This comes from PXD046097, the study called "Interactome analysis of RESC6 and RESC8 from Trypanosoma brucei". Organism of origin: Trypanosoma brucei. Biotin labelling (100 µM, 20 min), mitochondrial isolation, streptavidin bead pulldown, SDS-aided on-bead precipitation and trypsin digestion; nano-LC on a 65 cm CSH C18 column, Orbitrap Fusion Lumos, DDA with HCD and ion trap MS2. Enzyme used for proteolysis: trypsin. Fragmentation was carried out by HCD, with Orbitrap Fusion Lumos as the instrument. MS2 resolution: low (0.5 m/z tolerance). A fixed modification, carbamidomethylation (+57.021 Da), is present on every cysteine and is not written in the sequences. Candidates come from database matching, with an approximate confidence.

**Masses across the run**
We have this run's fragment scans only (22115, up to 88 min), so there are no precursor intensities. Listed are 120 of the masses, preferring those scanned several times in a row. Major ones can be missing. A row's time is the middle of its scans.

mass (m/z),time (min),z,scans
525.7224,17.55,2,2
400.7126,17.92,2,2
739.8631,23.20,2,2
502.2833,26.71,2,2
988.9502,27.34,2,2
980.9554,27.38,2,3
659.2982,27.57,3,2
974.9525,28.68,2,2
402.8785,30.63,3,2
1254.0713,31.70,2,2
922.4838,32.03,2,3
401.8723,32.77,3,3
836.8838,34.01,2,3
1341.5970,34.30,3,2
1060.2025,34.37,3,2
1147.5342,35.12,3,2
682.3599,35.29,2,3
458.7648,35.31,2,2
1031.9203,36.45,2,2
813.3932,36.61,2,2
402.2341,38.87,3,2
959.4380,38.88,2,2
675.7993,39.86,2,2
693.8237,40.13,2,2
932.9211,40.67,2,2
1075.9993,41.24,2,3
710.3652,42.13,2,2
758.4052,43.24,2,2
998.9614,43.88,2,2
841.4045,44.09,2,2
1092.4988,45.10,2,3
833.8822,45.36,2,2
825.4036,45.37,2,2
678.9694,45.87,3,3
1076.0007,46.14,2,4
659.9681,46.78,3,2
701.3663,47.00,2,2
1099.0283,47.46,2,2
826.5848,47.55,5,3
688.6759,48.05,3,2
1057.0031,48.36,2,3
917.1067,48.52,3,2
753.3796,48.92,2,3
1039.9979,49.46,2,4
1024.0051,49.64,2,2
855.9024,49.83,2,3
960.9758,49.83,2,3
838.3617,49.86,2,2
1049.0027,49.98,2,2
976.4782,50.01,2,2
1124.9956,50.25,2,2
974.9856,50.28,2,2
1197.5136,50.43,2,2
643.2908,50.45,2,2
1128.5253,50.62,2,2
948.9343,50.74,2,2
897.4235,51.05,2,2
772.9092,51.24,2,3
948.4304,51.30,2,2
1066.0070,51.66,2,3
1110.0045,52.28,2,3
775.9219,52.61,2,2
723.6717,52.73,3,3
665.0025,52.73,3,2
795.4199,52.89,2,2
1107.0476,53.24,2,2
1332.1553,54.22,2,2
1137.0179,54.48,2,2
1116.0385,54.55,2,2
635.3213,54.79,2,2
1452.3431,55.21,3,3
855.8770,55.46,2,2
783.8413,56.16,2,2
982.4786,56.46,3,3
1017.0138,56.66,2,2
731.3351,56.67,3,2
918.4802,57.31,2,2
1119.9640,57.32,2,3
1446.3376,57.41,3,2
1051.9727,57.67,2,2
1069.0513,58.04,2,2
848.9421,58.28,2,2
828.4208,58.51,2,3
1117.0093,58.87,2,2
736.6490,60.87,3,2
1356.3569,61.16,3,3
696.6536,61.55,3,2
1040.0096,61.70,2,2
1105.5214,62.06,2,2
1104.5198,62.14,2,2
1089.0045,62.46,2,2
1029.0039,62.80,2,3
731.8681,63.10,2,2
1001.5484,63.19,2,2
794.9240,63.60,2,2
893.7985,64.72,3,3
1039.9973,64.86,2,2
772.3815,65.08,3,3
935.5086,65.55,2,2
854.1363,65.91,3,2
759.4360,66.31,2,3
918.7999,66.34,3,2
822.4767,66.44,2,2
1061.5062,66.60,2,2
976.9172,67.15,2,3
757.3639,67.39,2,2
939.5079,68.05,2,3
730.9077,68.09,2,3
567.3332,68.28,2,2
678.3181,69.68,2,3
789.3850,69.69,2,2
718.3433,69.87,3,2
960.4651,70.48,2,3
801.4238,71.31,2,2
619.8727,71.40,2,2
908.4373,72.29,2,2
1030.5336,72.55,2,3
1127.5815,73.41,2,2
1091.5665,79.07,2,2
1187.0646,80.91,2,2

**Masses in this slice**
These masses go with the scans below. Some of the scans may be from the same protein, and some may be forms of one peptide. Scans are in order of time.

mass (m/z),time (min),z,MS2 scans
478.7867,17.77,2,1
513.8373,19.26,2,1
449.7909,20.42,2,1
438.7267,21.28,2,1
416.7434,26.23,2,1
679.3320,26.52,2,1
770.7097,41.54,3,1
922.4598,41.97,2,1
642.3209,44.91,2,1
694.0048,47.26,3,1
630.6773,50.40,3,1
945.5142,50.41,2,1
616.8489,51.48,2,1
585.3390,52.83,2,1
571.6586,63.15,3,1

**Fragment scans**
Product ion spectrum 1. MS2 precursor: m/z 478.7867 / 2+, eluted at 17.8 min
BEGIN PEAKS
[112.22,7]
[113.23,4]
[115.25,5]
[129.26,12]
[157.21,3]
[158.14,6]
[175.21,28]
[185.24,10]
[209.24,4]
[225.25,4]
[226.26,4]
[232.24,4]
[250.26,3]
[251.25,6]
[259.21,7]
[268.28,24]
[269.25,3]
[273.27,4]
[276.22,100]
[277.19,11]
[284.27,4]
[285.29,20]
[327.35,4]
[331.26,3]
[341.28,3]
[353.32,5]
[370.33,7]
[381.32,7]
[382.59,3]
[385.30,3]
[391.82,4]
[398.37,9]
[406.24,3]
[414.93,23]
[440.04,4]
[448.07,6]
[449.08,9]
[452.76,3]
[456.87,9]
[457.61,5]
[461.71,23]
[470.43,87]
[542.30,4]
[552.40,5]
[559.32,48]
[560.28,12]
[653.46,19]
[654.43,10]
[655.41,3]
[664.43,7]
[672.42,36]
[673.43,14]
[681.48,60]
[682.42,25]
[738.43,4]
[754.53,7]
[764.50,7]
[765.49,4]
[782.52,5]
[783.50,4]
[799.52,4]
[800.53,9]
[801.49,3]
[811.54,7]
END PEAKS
Suggested sequence: KRIPGETR
Confidence in the match: 0.99
Source protein: Uncharacterized protein (Tb08.26A17.130, Q57XF5)
Interpreted peaks: 157.21 [y1-H2O+], 158.14 [y1-NH3+], 175.21 [y1+], 259.21 [y2-NH3+], 268.28 [b2-NH3+], 276.22 [y2+], 285.29 [b2+], 370.33 [a3+], 381.32 [b3-NH3+], 398.37 [b3+], 414.93 [y7++], 542.30 [y5-NH3+], 552.40 [b5+], 559.32 [y5+], 560.28 [y5+ isotope], 653.46 [a6+], 664.43 [b6-NH3+], 672.42 [y6+], 673.43 [y6+ isotope], 681.48 [b6+], 682.42 [b6+ isotope], 754.53 [a7+], 764.50 [b7-H2O+], 782.52 [b7+], 811.54 [y7-NH3+]

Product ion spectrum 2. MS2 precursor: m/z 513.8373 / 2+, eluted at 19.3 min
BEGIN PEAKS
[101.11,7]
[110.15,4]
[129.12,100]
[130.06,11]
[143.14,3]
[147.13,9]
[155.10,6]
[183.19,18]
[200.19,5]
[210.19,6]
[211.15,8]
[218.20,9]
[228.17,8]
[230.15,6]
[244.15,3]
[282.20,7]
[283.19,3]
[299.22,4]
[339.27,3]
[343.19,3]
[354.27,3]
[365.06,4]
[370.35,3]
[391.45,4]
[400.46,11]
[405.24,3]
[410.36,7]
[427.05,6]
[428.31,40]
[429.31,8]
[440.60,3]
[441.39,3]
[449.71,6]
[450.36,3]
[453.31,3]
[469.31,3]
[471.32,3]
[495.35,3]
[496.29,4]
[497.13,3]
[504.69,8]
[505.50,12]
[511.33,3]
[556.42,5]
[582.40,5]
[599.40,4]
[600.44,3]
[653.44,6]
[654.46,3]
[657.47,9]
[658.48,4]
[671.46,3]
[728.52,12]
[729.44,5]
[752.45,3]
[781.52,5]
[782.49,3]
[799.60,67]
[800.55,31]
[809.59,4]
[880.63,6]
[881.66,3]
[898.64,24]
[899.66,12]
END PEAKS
Suggested sequence: KVAATKPLAK
Confidence in the match: 0.99
Source protein: Histone H1 (H1G76, Q9NFJ4)
Interpreted peaks: 101.11 [a1+], 129.12 [y1-H2O+], 147.13 [y1+], 210.19 [b2-H2O+], 211.15 [b2-NH3+], 218.20 [y2+], 228.17 [b2+], 282.20 [b3-NH3+], 299.22 [b3+], 370.35 [b4+], 400.46 [y8++], 410.36 [y4-H2O+], 428.31 [y4+], 429.31 [y4+ isotope], 453.31 [b5-H2O+], 471.32 [b5+], 556.42 [y5+], 582.40 [b6-NH3+], 599.40 [b6+], 657.47 [y6+], 658.48 [y6+ isotope], 728.52 [y7+], 729.44 [y7+ isotope], 799.60 [y8+], 800.55 [y8+ isotope], 809.59 [b8+], 898.64 [y9+], 899.66 [y9+ isotope]

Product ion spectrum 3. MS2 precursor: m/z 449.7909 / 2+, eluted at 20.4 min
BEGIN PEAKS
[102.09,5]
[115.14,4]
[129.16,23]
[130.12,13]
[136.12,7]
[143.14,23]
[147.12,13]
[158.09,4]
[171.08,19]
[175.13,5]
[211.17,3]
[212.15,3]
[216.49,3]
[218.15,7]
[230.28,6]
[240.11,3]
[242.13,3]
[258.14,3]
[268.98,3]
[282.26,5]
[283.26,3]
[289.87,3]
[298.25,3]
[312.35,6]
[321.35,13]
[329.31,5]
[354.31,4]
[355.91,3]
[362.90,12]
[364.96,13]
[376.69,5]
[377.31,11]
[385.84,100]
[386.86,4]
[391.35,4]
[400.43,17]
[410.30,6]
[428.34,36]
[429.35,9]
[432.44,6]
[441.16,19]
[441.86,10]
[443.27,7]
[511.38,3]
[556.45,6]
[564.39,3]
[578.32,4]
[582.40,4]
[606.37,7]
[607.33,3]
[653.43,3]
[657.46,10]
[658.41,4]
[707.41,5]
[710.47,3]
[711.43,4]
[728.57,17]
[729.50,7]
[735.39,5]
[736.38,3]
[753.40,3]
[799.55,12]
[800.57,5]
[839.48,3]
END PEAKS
Relative to scan 2, the neutral mass is about 128.09 Da lighter. The peaks in common include that scan's y1+, y2+, y4+, y5+, y6+, y7+, y8+ and y8++. Moved by the same mass: that scan's b3+ to 171.08 (b2+ here), b4+ to 242.13 (b3+ here).
Suggested sequence: VAATKPLAK
Confidence in the match: 0.99
Source protein: Histone H1 (H1G76, Q9NFJ4)
Interpreted peaks: 129.16 [y1-H2O+], 143.14 [a2+], 147.12 [y1+], 171.08 [b2+], 218.15 [y2+], 242.13 [b3+], 364.96 [y7++], 400.43 [y8++], 410.30 [y4-H2O+], 428.34 [y4+], 429.35 [y4+ isotope], 556.45 [y5+], 653.43 [a7+], 657.46 [y6+], 658.41 [y6+ isotope], 710.47 [y7-H2O+], 711.43 [y7-NH3+], 728.57 [y7+], 729.50 [y7+ isotope], 735.39 [b8-NH3+], 736.38 [b8-NH3+ isotope], 799.55 [y8+], 800.57 [y8+ isotope]

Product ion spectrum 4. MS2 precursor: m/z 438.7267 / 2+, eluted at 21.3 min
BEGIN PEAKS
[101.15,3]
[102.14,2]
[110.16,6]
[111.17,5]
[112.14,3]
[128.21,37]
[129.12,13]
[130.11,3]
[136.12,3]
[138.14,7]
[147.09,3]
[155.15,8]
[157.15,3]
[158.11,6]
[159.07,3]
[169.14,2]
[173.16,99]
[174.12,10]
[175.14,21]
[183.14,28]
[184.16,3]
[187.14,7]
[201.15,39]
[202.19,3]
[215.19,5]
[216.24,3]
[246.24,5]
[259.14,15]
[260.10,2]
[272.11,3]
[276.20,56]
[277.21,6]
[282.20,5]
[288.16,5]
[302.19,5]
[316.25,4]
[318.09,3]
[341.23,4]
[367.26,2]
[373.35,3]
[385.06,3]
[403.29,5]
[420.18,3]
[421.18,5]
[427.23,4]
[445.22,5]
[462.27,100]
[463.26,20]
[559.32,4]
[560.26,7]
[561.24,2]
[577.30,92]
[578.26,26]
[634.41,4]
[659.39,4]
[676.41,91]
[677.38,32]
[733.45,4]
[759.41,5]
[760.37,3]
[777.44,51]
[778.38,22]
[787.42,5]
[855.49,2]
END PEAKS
Suggested sequence: VTVDGETR
Confidence in the match: 0.99
Source protein: 3-methylcrotonyl-CoA carboxylase, putative (Tb08.10K10.840, Q57YQ4)
Interpreted peaks: 157.15 [y1-H2O+], 158.11 [y1-NH3+], 173.16 [a2+], 175.14 [y1+], 183.14 [b2-H2O+], 201.15 [b2+], 259.14 [y2-NH3+], 276.20 [y2+], 282.20 [b3-H2O+], 445.22 [y4-NH3+], 462.27 [y4+], 463.26 [y4+ isotope], 559.32 [y5-H2O+], 560.26 [y5-NH3+], 561.24 [y5-NH3+ isotope], 577.30 [y5+], 578.26 [y5+ isotope], 659.39 [y6-NH3+], 676.41 [y6+], 677.38 [y6+ isotope], 759.41 [y7-H2O+], 777.44 [y7+], 778.38 [y7+ isotope]

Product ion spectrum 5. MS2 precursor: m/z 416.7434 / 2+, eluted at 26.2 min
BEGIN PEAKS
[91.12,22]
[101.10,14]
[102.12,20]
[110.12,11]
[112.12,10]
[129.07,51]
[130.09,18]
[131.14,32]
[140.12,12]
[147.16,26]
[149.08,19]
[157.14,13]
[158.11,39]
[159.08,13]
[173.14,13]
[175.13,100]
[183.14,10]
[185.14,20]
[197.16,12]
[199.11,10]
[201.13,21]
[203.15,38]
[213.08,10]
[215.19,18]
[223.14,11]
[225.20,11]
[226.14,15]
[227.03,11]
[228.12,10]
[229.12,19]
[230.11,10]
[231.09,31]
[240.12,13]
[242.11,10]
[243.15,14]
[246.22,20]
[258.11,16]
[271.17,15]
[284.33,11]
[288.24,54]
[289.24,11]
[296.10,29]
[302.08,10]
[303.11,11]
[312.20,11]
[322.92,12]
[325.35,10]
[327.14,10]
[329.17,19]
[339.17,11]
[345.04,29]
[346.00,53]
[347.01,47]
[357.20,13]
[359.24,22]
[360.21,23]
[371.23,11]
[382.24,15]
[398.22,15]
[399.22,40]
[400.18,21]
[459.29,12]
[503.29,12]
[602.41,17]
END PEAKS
Suggested sequence: TEVTGVVK
Confidence in the match: 0.99
Source protein: Fe2OG dioxygenase domain-containing protein (Tb11.01.2740, Q383I2)
Interpreted peaks: 129.07 [y1-H2O+], 147.16 [y1+], 203.15 [a2+], 213.08 [b2-H2O+], 231.09 [b2+], 246.22 [y2+], 312.20 [b3-H2O+], 503.29 [y5+], 602.41 [y6+]

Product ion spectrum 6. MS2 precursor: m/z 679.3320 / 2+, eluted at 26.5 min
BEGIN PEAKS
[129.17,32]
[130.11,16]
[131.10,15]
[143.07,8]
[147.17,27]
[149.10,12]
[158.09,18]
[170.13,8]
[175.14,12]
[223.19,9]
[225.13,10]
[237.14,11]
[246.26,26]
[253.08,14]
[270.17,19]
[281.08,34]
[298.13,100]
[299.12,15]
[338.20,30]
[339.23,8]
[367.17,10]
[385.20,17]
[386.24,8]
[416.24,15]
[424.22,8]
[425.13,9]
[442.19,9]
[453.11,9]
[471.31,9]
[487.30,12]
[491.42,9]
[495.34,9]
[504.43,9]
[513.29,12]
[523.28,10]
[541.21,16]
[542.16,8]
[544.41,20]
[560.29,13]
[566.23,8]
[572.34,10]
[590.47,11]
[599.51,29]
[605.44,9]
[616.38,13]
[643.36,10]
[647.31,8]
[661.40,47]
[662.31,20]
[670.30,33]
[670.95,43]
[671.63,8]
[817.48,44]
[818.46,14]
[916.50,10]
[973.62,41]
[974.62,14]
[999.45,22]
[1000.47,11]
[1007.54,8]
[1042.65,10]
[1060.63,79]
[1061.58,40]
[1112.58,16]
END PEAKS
Suggested sequence: CHSGVGSEGAGLVK
Confidence in the match: 0.99
Source protein: Uncharacterized protein (Tb05.28F8.800, Q57W22)
Interpreted peaks: 129.17 [y1-H2O+], 147.17 [y1+], 246.26 [y2+], 270.17 [a2+], 298.13 [b2+], 367.17 [b3-H2O+], 385.20 [b3+], 416.24 [y4+], 424.22 [b4-H2O+], 442.19 [b4+], 487.30 [y5+ or y11++], 513.29 [a5+], 523.28 [b5-H2O+], 541.21 [b5+], 544.41 [y6+], 599.51 [y13++], 670.30 [parent-H2O++], 817.48 [y9+], 818.46 [y9+ isotope], 916.50 [y10+], 973.62 [y11+], 974.62 [y11+ isotope], 999.45 [b11+], 1000.47 [b11+ isotope], 1042.65 [y12-H2O+], 1060.63 [y12+], 1061.58 [y12+ isotope], 1112.58 [b12+]

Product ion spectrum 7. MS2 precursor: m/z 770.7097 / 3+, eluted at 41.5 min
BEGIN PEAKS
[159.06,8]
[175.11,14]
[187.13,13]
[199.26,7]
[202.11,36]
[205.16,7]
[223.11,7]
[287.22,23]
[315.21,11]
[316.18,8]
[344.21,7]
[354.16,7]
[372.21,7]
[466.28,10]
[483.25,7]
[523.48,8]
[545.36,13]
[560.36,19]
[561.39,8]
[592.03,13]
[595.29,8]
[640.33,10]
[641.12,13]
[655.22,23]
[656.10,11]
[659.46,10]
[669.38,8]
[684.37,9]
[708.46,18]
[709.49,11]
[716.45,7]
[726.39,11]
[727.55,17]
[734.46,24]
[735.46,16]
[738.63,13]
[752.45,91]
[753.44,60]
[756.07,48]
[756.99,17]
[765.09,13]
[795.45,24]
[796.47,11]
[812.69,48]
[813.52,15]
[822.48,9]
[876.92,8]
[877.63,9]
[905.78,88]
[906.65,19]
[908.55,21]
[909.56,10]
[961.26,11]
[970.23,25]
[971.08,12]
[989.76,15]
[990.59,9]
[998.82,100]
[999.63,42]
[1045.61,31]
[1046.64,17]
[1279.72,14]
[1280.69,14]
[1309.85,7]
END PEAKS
Suggested sequence: SGGLGEGELGSSPHHLSLEQYR
Confidence in the match: 0.99
Source protein: Fe2OG dioxygenase domain-containing protein (Tb11.01.2740, Q383I2)
Interpreted peaks: 175.11 [y1+], 202.11 [b3+], 287.22 [a4+], 315.21 [b4+], 354.16 [b5-H2O+], 372.21 [b5+], 466.28 [y3+], 483.25 [b6-H2O+], 523.48 [y8++], 592.03 [y9++], 595.29 [y4+], 669.38 [b8-H2O+], 708.46 [y5+], 727.55 [y12++], 756.07 [y13++], 765.09 [parent-H2O+++], 795.45 [y6+], 796.47 [y6+ isotope], 812.69 [y14++], 876.92 [y15++], 905.78 [y16++], 908.55 [y7+], 909.56 [y7+ isotope], 961.26 [y17-H2O++], 970.23 [y17++], 989.76 [y18-H2O++], 998.82 [y18++], 1045.61 [y8+], 1046.64 [y8+ isotope], 1279.72 [y10+], 1280.69 [y10+ isotope]

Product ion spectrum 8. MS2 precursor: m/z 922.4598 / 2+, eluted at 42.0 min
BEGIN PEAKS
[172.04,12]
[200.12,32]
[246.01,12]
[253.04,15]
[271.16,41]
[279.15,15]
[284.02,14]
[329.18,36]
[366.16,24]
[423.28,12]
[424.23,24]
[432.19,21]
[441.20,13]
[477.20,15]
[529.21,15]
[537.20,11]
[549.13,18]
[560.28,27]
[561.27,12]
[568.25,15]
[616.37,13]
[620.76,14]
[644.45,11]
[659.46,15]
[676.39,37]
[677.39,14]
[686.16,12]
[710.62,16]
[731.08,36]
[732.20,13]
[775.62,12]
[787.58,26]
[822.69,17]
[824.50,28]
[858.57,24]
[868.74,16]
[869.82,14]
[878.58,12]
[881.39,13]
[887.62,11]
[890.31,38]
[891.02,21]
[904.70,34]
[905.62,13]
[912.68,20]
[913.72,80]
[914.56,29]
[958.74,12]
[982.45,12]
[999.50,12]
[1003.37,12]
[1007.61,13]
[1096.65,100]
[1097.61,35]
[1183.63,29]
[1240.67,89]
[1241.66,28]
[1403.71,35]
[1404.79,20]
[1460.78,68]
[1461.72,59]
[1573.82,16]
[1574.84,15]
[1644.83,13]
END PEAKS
Suggested sequence: QAALGYGSPSHVFAEGPR
Confidence in the match: 0.99
Source protein: Uncharacterized protein (Tb05.28F8.800, Q57W22)
Interpreted peaks: 172.04 [a2+], 200.12 [b2+], 271.16 [b3+], 329.18 [y3+], 366.16 [b4-H2O+], 423.28 [b5-H2O+], 424.23 [b5-NH3+], 441.20 [b5+ or y4-NH3+], 529.21 [y5+], 620.76 [y12++], 644.45 [b7-NH3+], 676.39 [y6+], 677.39 [y6+ isotope], 731.08 [y14++], 787.58 [y15++], 858.57 [y17++], 913.72 [parent-H2O++], 999.50 [y9+], 1096.65 [y10+], 1097.61 [y10+ isotope], 1183.63 [y11+], 1240.67 [y12+], 1241.66 [y12+ isotope], 1403.71 [y13+], 1404.79 [y13+ isotope], 1460.78 [y14+], 1461.72 [y14+ isotope], 1573.82 [y15+], 1574.84 [y15+ isotope], 1644.83 [y16+]

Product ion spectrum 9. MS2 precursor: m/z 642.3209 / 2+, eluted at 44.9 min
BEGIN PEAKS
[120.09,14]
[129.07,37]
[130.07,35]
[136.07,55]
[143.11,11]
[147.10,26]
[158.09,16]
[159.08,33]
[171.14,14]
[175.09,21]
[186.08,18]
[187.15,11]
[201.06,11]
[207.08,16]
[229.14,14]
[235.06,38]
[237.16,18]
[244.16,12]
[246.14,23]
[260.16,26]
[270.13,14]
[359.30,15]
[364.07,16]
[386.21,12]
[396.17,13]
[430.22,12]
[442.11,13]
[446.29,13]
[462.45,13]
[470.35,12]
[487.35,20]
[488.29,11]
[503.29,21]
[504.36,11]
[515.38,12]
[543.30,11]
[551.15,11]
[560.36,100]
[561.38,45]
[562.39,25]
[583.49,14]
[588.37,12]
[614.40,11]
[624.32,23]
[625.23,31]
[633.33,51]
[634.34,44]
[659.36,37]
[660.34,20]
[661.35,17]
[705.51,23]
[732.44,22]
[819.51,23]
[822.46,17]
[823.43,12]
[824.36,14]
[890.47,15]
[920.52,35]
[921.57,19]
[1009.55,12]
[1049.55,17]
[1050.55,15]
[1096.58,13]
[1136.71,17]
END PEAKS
Suggested sequence: M[+15.9949]SETNAFQVLK
Confidence in the match: 0.99
Source protein: DoxX (Tb04.1H19.1060, Q584D4)
Interpreted peaks: 129.07 [y1-H2O+], 147.10 [y1+], 207.08 [a2+], 235.06 [b2+], 260.16 [y2+], 359.30 [y3+], 364.07 [b3+], 487.35 [y4+], 633.33 [parent-H2O++], 634.34 [y5+], 705.51 [y6+], 819.51 [y7+], 920.52 [y8+], 921.57 [y8+ isotope], 1049.55 [y9+], 1136.71 [y10+]

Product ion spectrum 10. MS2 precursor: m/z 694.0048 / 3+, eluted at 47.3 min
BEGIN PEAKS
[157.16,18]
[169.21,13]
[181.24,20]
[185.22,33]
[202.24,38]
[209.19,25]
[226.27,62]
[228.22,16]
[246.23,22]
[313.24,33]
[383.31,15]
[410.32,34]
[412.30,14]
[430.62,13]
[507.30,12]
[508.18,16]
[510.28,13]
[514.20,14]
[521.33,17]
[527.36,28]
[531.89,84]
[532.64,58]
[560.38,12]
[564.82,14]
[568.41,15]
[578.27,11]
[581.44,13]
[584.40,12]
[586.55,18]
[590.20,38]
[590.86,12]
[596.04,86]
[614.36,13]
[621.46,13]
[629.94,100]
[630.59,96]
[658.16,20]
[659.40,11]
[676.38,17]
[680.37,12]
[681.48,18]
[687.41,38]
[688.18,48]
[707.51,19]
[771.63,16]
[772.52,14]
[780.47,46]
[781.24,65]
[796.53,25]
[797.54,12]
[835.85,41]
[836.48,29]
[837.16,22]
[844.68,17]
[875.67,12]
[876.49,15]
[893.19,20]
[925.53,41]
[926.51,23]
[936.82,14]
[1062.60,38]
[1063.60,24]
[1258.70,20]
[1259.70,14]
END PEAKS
Suggested sequence: [-17.0265]-QPSPQWDPVHEDINAHVK
Confidence in the match: 0.99
Source protein: Uncharacterized protein (Tb08.26A17.130, Q57XF5)
Interpreted peaks: 181.24 [a2+], 209.19 [b2+], 246.23 [y2+], 383.31 [y3+], 521.33 [b5+], 531.89 [y9++], 568.41 [y5+], 578.27 [b10++], 581.44 [y10++], 596.04 [y15+++], 629.94 [y11++], 681.48 [y6+], 687.41 [y12++], 688.18 [parent-H2O+++], 707.51 [b6+], 771.63 [y13-H2O++], 780.47 [y13++], 796.53 [y7+], 797.54 [y7+ isotope], 844.68 [y14++], 893.19 [y15++], 925.53 [y8+], 926.51 [y8+ isotope], 936.82 [y16++], 1062.60 [y9+], 1063.60 [y9+ isotope], 1258.70 [y11+], 1259.70 [y11+ isotope]

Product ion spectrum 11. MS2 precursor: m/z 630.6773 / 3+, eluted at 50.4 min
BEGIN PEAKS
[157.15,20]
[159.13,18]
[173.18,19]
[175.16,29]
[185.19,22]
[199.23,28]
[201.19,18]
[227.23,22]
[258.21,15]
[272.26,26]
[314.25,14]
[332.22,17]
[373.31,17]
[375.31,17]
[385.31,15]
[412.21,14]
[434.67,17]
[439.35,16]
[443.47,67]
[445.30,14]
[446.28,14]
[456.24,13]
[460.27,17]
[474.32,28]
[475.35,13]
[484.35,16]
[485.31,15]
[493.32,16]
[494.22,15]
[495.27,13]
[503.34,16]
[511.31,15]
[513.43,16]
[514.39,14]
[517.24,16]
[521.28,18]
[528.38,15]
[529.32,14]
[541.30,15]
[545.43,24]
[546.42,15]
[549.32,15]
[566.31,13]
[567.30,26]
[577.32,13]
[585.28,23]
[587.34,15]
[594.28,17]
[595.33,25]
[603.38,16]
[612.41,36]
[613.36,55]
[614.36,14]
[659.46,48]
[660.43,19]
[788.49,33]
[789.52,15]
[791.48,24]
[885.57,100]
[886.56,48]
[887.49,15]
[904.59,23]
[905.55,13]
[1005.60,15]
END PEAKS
Suggested sequence: SPFKPSFLTPENAVTVR
Confidence in the match: 0.99
Source protein: Trypanosoma Tc-38 (p38) protein domain-containing protein (Tb05.6E7.870, Q57U77)
Interpreted peaks: 157.15 [a2+ or y1-H2O+], 175.16 [y1+], 185.19 [b2+], 314.25 [b3-H2O+], 332.22 [b3+], 375.31 [y3+], 443.47 [y8++], 460.27 [b4+], 474.32 [y4+], 503.34 [b9++], 528.38 [y5-NH3+], 545.43 [y5+], 659.46 [y6+], 660.43 [y6+ isotope], 788.49 [y7+], 789.52 [y7+ isotope], 791.48 [b7+], 885.57 [y8+], 886.56 [y8+ isotope], 904.59 [b8+], 905.55 [b8+ isotope], 1005.60 [b9+]

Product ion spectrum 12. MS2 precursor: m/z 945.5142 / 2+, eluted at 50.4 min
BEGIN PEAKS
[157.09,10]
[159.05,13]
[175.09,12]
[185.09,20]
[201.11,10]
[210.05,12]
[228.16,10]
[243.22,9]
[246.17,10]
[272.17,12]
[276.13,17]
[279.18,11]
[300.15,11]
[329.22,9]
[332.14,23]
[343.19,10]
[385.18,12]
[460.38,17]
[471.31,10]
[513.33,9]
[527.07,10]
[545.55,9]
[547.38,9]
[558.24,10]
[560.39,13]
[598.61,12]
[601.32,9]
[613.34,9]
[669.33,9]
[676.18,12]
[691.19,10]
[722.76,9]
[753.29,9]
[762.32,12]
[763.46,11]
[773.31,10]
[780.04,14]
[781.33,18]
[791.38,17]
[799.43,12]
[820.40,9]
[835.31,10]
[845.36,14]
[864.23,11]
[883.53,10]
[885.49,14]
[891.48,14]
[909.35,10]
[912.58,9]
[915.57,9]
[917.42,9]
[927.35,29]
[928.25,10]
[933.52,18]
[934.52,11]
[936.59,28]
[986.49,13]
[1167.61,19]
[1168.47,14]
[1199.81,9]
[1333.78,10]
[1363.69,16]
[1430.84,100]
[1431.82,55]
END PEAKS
The same neutral mass as scan 11, in a different charge state and at about the same time. The peaks in common include scan 11's b2+, b3+, b4+, b7+, y1+ and y8+.
Suggested sequence: SPFKPSFLTPENAVTVR
Confidence in the match: 0.99
Source protein: Trypanosoma Tc-38 (p38) protein domain-containing protein (Tb05.6E7.870, Q57U77)
Interpreted peaks: 157.09 [a2+ or y1-H2O+], 175.09 [y1+], 185.09 [b2+], 332.14 [b3+], 460.38 [b4+], 773.31 [b7-H2O+], 780.04 [y14++], 791.38 [b7+], 885.49 [y8+], 936.59 [parent-H2O++], 986.49 [y9+], 1333.78 [y12+], 1430.84 [y13+], 1431.82 [y13+ isotope]

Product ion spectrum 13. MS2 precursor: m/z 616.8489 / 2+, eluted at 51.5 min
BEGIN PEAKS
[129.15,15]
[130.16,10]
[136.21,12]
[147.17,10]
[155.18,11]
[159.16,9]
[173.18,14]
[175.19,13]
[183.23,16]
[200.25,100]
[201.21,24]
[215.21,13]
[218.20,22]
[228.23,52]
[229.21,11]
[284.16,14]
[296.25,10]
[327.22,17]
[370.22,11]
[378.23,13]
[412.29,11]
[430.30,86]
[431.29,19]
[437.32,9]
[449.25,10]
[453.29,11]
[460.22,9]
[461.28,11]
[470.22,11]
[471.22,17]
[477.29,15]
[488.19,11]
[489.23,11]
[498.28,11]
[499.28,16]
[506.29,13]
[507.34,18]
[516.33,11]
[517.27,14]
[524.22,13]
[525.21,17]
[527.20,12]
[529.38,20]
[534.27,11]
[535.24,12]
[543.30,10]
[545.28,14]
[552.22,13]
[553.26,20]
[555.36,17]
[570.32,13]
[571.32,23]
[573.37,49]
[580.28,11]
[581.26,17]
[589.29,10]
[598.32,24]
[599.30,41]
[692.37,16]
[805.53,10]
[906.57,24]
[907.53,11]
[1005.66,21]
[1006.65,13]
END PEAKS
Suggested sequence: NIVTLYVPDAK
Confidence in the match: 0.99
Source protein: Small ribosomal subunit protein mS29 (Tb06.3A7.780, Q585C2)
Interpreted peaks: 129.15 [y1-H2O+], 136.21 [immonium Y], 147.17 [y1+], 200.25 [a2+], 218.20 [y2+], 228.23 [b2+], 327.22 [b3+], 412.29 [y4-H2O+], 430.30 [y4+], 431.29 [y4+ isotope], 529.38 [y5+], 692.37 [y6+], 805.53 [y7+], 906.57 [y8+], 907.53 [y8+ isotope], 1005.66 [y9+], 1006.65 [y9+ isotope]

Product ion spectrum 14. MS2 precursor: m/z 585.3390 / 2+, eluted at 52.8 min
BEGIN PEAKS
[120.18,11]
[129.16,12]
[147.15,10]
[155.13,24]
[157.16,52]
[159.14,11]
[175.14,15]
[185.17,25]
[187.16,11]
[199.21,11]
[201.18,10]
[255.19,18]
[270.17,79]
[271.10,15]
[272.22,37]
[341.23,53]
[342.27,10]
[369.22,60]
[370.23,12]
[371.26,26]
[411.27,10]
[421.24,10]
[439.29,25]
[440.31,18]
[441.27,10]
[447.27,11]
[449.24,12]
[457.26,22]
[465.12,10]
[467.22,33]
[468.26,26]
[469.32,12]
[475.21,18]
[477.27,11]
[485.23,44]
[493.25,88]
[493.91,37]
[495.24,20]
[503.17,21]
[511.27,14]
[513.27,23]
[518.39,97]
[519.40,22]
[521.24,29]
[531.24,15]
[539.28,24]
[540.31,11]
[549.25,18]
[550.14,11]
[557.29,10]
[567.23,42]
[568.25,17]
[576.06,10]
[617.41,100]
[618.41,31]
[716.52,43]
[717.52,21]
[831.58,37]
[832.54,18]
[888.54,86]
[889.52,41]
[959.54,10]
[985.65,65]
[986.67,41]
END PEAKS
Suggested sequence: ALPGDVVFVPR
Confidence in the match: 0.99
Source protein: Uncharacterized protein (Tb05.28F8.800, Q57W22)
Interpreted peaks: 120.18 [immonium F], 157.16 [a2+ or y1-H2O+], 175.14 [y1+], 185.17 [b2+], 255.19 [y2-NH3+], 272.22 [y2+], 371.26 [y3+], 493.25 [y9++], 518.39 [y4+], 519.40 [y4+ isotope], 617.41 [y5+], 618.41 [y5+ isotope], 716.52 [y6+], 717.52 [y6+ isotope], 831.58 [y7+], 832.54 [y7+ isotope], 888.54 [y8+], 889.52 [y8+ isotope], 985.65 [y9+], 986.67 [y9+ isotope]

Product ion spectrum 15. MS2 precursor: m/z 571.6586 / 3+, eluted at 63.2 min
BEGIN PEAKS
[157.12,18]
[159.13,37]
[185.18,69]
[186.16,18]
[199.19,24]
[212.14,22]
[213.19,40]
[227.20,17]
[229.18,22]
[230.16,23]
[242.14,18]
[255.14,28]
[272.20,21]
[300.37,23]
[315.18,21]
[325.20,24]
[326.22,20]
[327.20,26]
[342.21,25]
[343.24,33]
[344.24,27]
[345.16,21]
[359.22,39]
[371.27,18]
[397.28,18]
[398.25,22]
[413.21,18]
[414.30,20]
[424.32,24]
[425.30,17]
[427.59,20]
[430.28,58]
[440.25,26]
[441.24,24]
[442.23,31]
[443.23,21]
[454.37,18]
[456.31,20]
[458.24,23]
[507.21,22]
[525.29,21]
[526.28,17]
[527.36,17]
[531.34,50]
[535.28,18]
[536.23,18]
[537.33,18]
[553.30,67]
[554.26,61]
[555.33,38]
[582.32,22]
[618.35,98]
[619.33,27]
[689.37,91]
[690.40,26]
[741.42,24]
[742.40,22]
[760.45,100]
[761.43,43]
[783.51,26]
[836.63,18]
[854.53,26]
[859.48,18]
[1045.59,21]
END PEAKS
Suggested sequence: IVGTAIIDAVAASTASPR
Confidence in the match: 0.99
Source protein: Uncharacterized protein (Tb05.28F8.800, Q57W22)
Interpreted peaks: 157.12 [y1-H2O+], 185.18 [a2+], 213.19 [b2+], 242.14 [a3+], 255.14 [y2-NH3+], 272.20 [y2+], 342.21 [y3-NH3+], 343.24 [a4+], 359.22 [y3+], 371.27 [b4+], 413.21 [y4-NH3+], 414.30 [a5+], 424.32 [b5-H2O+], 430.28 [y4+], 442.23 [b5+], 527.36 [a6+], 531.34 [y5+], 537.33 [b6-H2O+], 618.35 [y6+], 619.33 [y6+ isotope], 689.37 [y7+], 690.40 [y7+ isotope], 760.45 [y8+], 761.43 [y8+ isotope], 783.51 [b8+], 854.53 [b9+], 859.48 [y9+], 1045.59 [y11+]

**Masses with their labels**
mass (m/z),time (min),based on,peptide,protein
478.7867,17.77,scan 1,KRIPGETR,Tb08.26A17.130
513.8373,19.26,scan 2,KVAATKPLAK,H1G76
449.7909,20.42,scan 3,VAATKPLAK,H1G76
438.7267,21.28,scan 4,VTVDGETR,Tb08.10K10.840
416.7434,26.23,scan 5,TEVTGVVK,Fe2OG dioxygenase domain-containing protein (Q383I2)
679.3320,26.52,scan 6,CHSGVGSEGAGLVK,Tb05.28F8.800
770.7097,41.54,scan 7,SGGLGEGELGSSPHHLSLEQYR,Fe2OG dioxygenase domain-containing protein (Q383I2)
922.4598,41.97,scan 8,QAALGYGSPSHVFAEGPR,Tb05.28F8.800
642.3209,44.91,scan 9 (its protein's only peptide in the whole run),M[+15.9949]SETNAFQVLK,DoxX (Q584D4) (rests on one peptide)
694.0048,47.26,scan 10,[-17.0265]-QPSPQWDPVHEDINAHVK,Tb08.26A17.130
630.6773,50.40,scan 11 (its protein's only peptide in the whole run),SPFKPSFLTPENAVTVR,Tb05.6E7.870 (rests on one peptide)
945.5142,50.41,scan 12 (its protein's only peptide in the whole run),SPFKPSFLTPENAVTVR,Tb05.6E7.870 (rests on one peptide)
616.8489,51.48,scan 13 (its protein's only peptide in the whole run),NIVTLYVPDAK,Tb06.3A7.780 (rests on one peptide)
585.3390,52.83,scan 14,ALPGDVVFVPR,Tb05.28F8.800
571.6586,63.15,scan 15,IVGTAIIDAVAASTASPR,Tb05.28F8.800

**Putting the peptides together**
- Scans 1 and 10: 2 peptides of Uncharacterized protein (Tb08.26A17.130, Q57XF5). These scans cover residues 39-64 of its 117 residues.
- Scans 2 and 3: 2 peptides of Histone H1 (H1G76, Q9NFJ4). These scans cover residues 55-64 of its 76 residues.
- Scans 5 and 7: 2 peptides of Fe2OG dioxygenase domain-containing protein (Tb11.01.2740, Q383I2). These scans cover residues 165-172 and 254-275 of its 650 residues.
- Scans 6, 8, 14 and 15: 4 peptides of Uncharacterized protein (Tb05.28F8.800, Q57W22). These scans cover residues 148-161, 527-544, 596-606 and 615-632 of its 726 residues.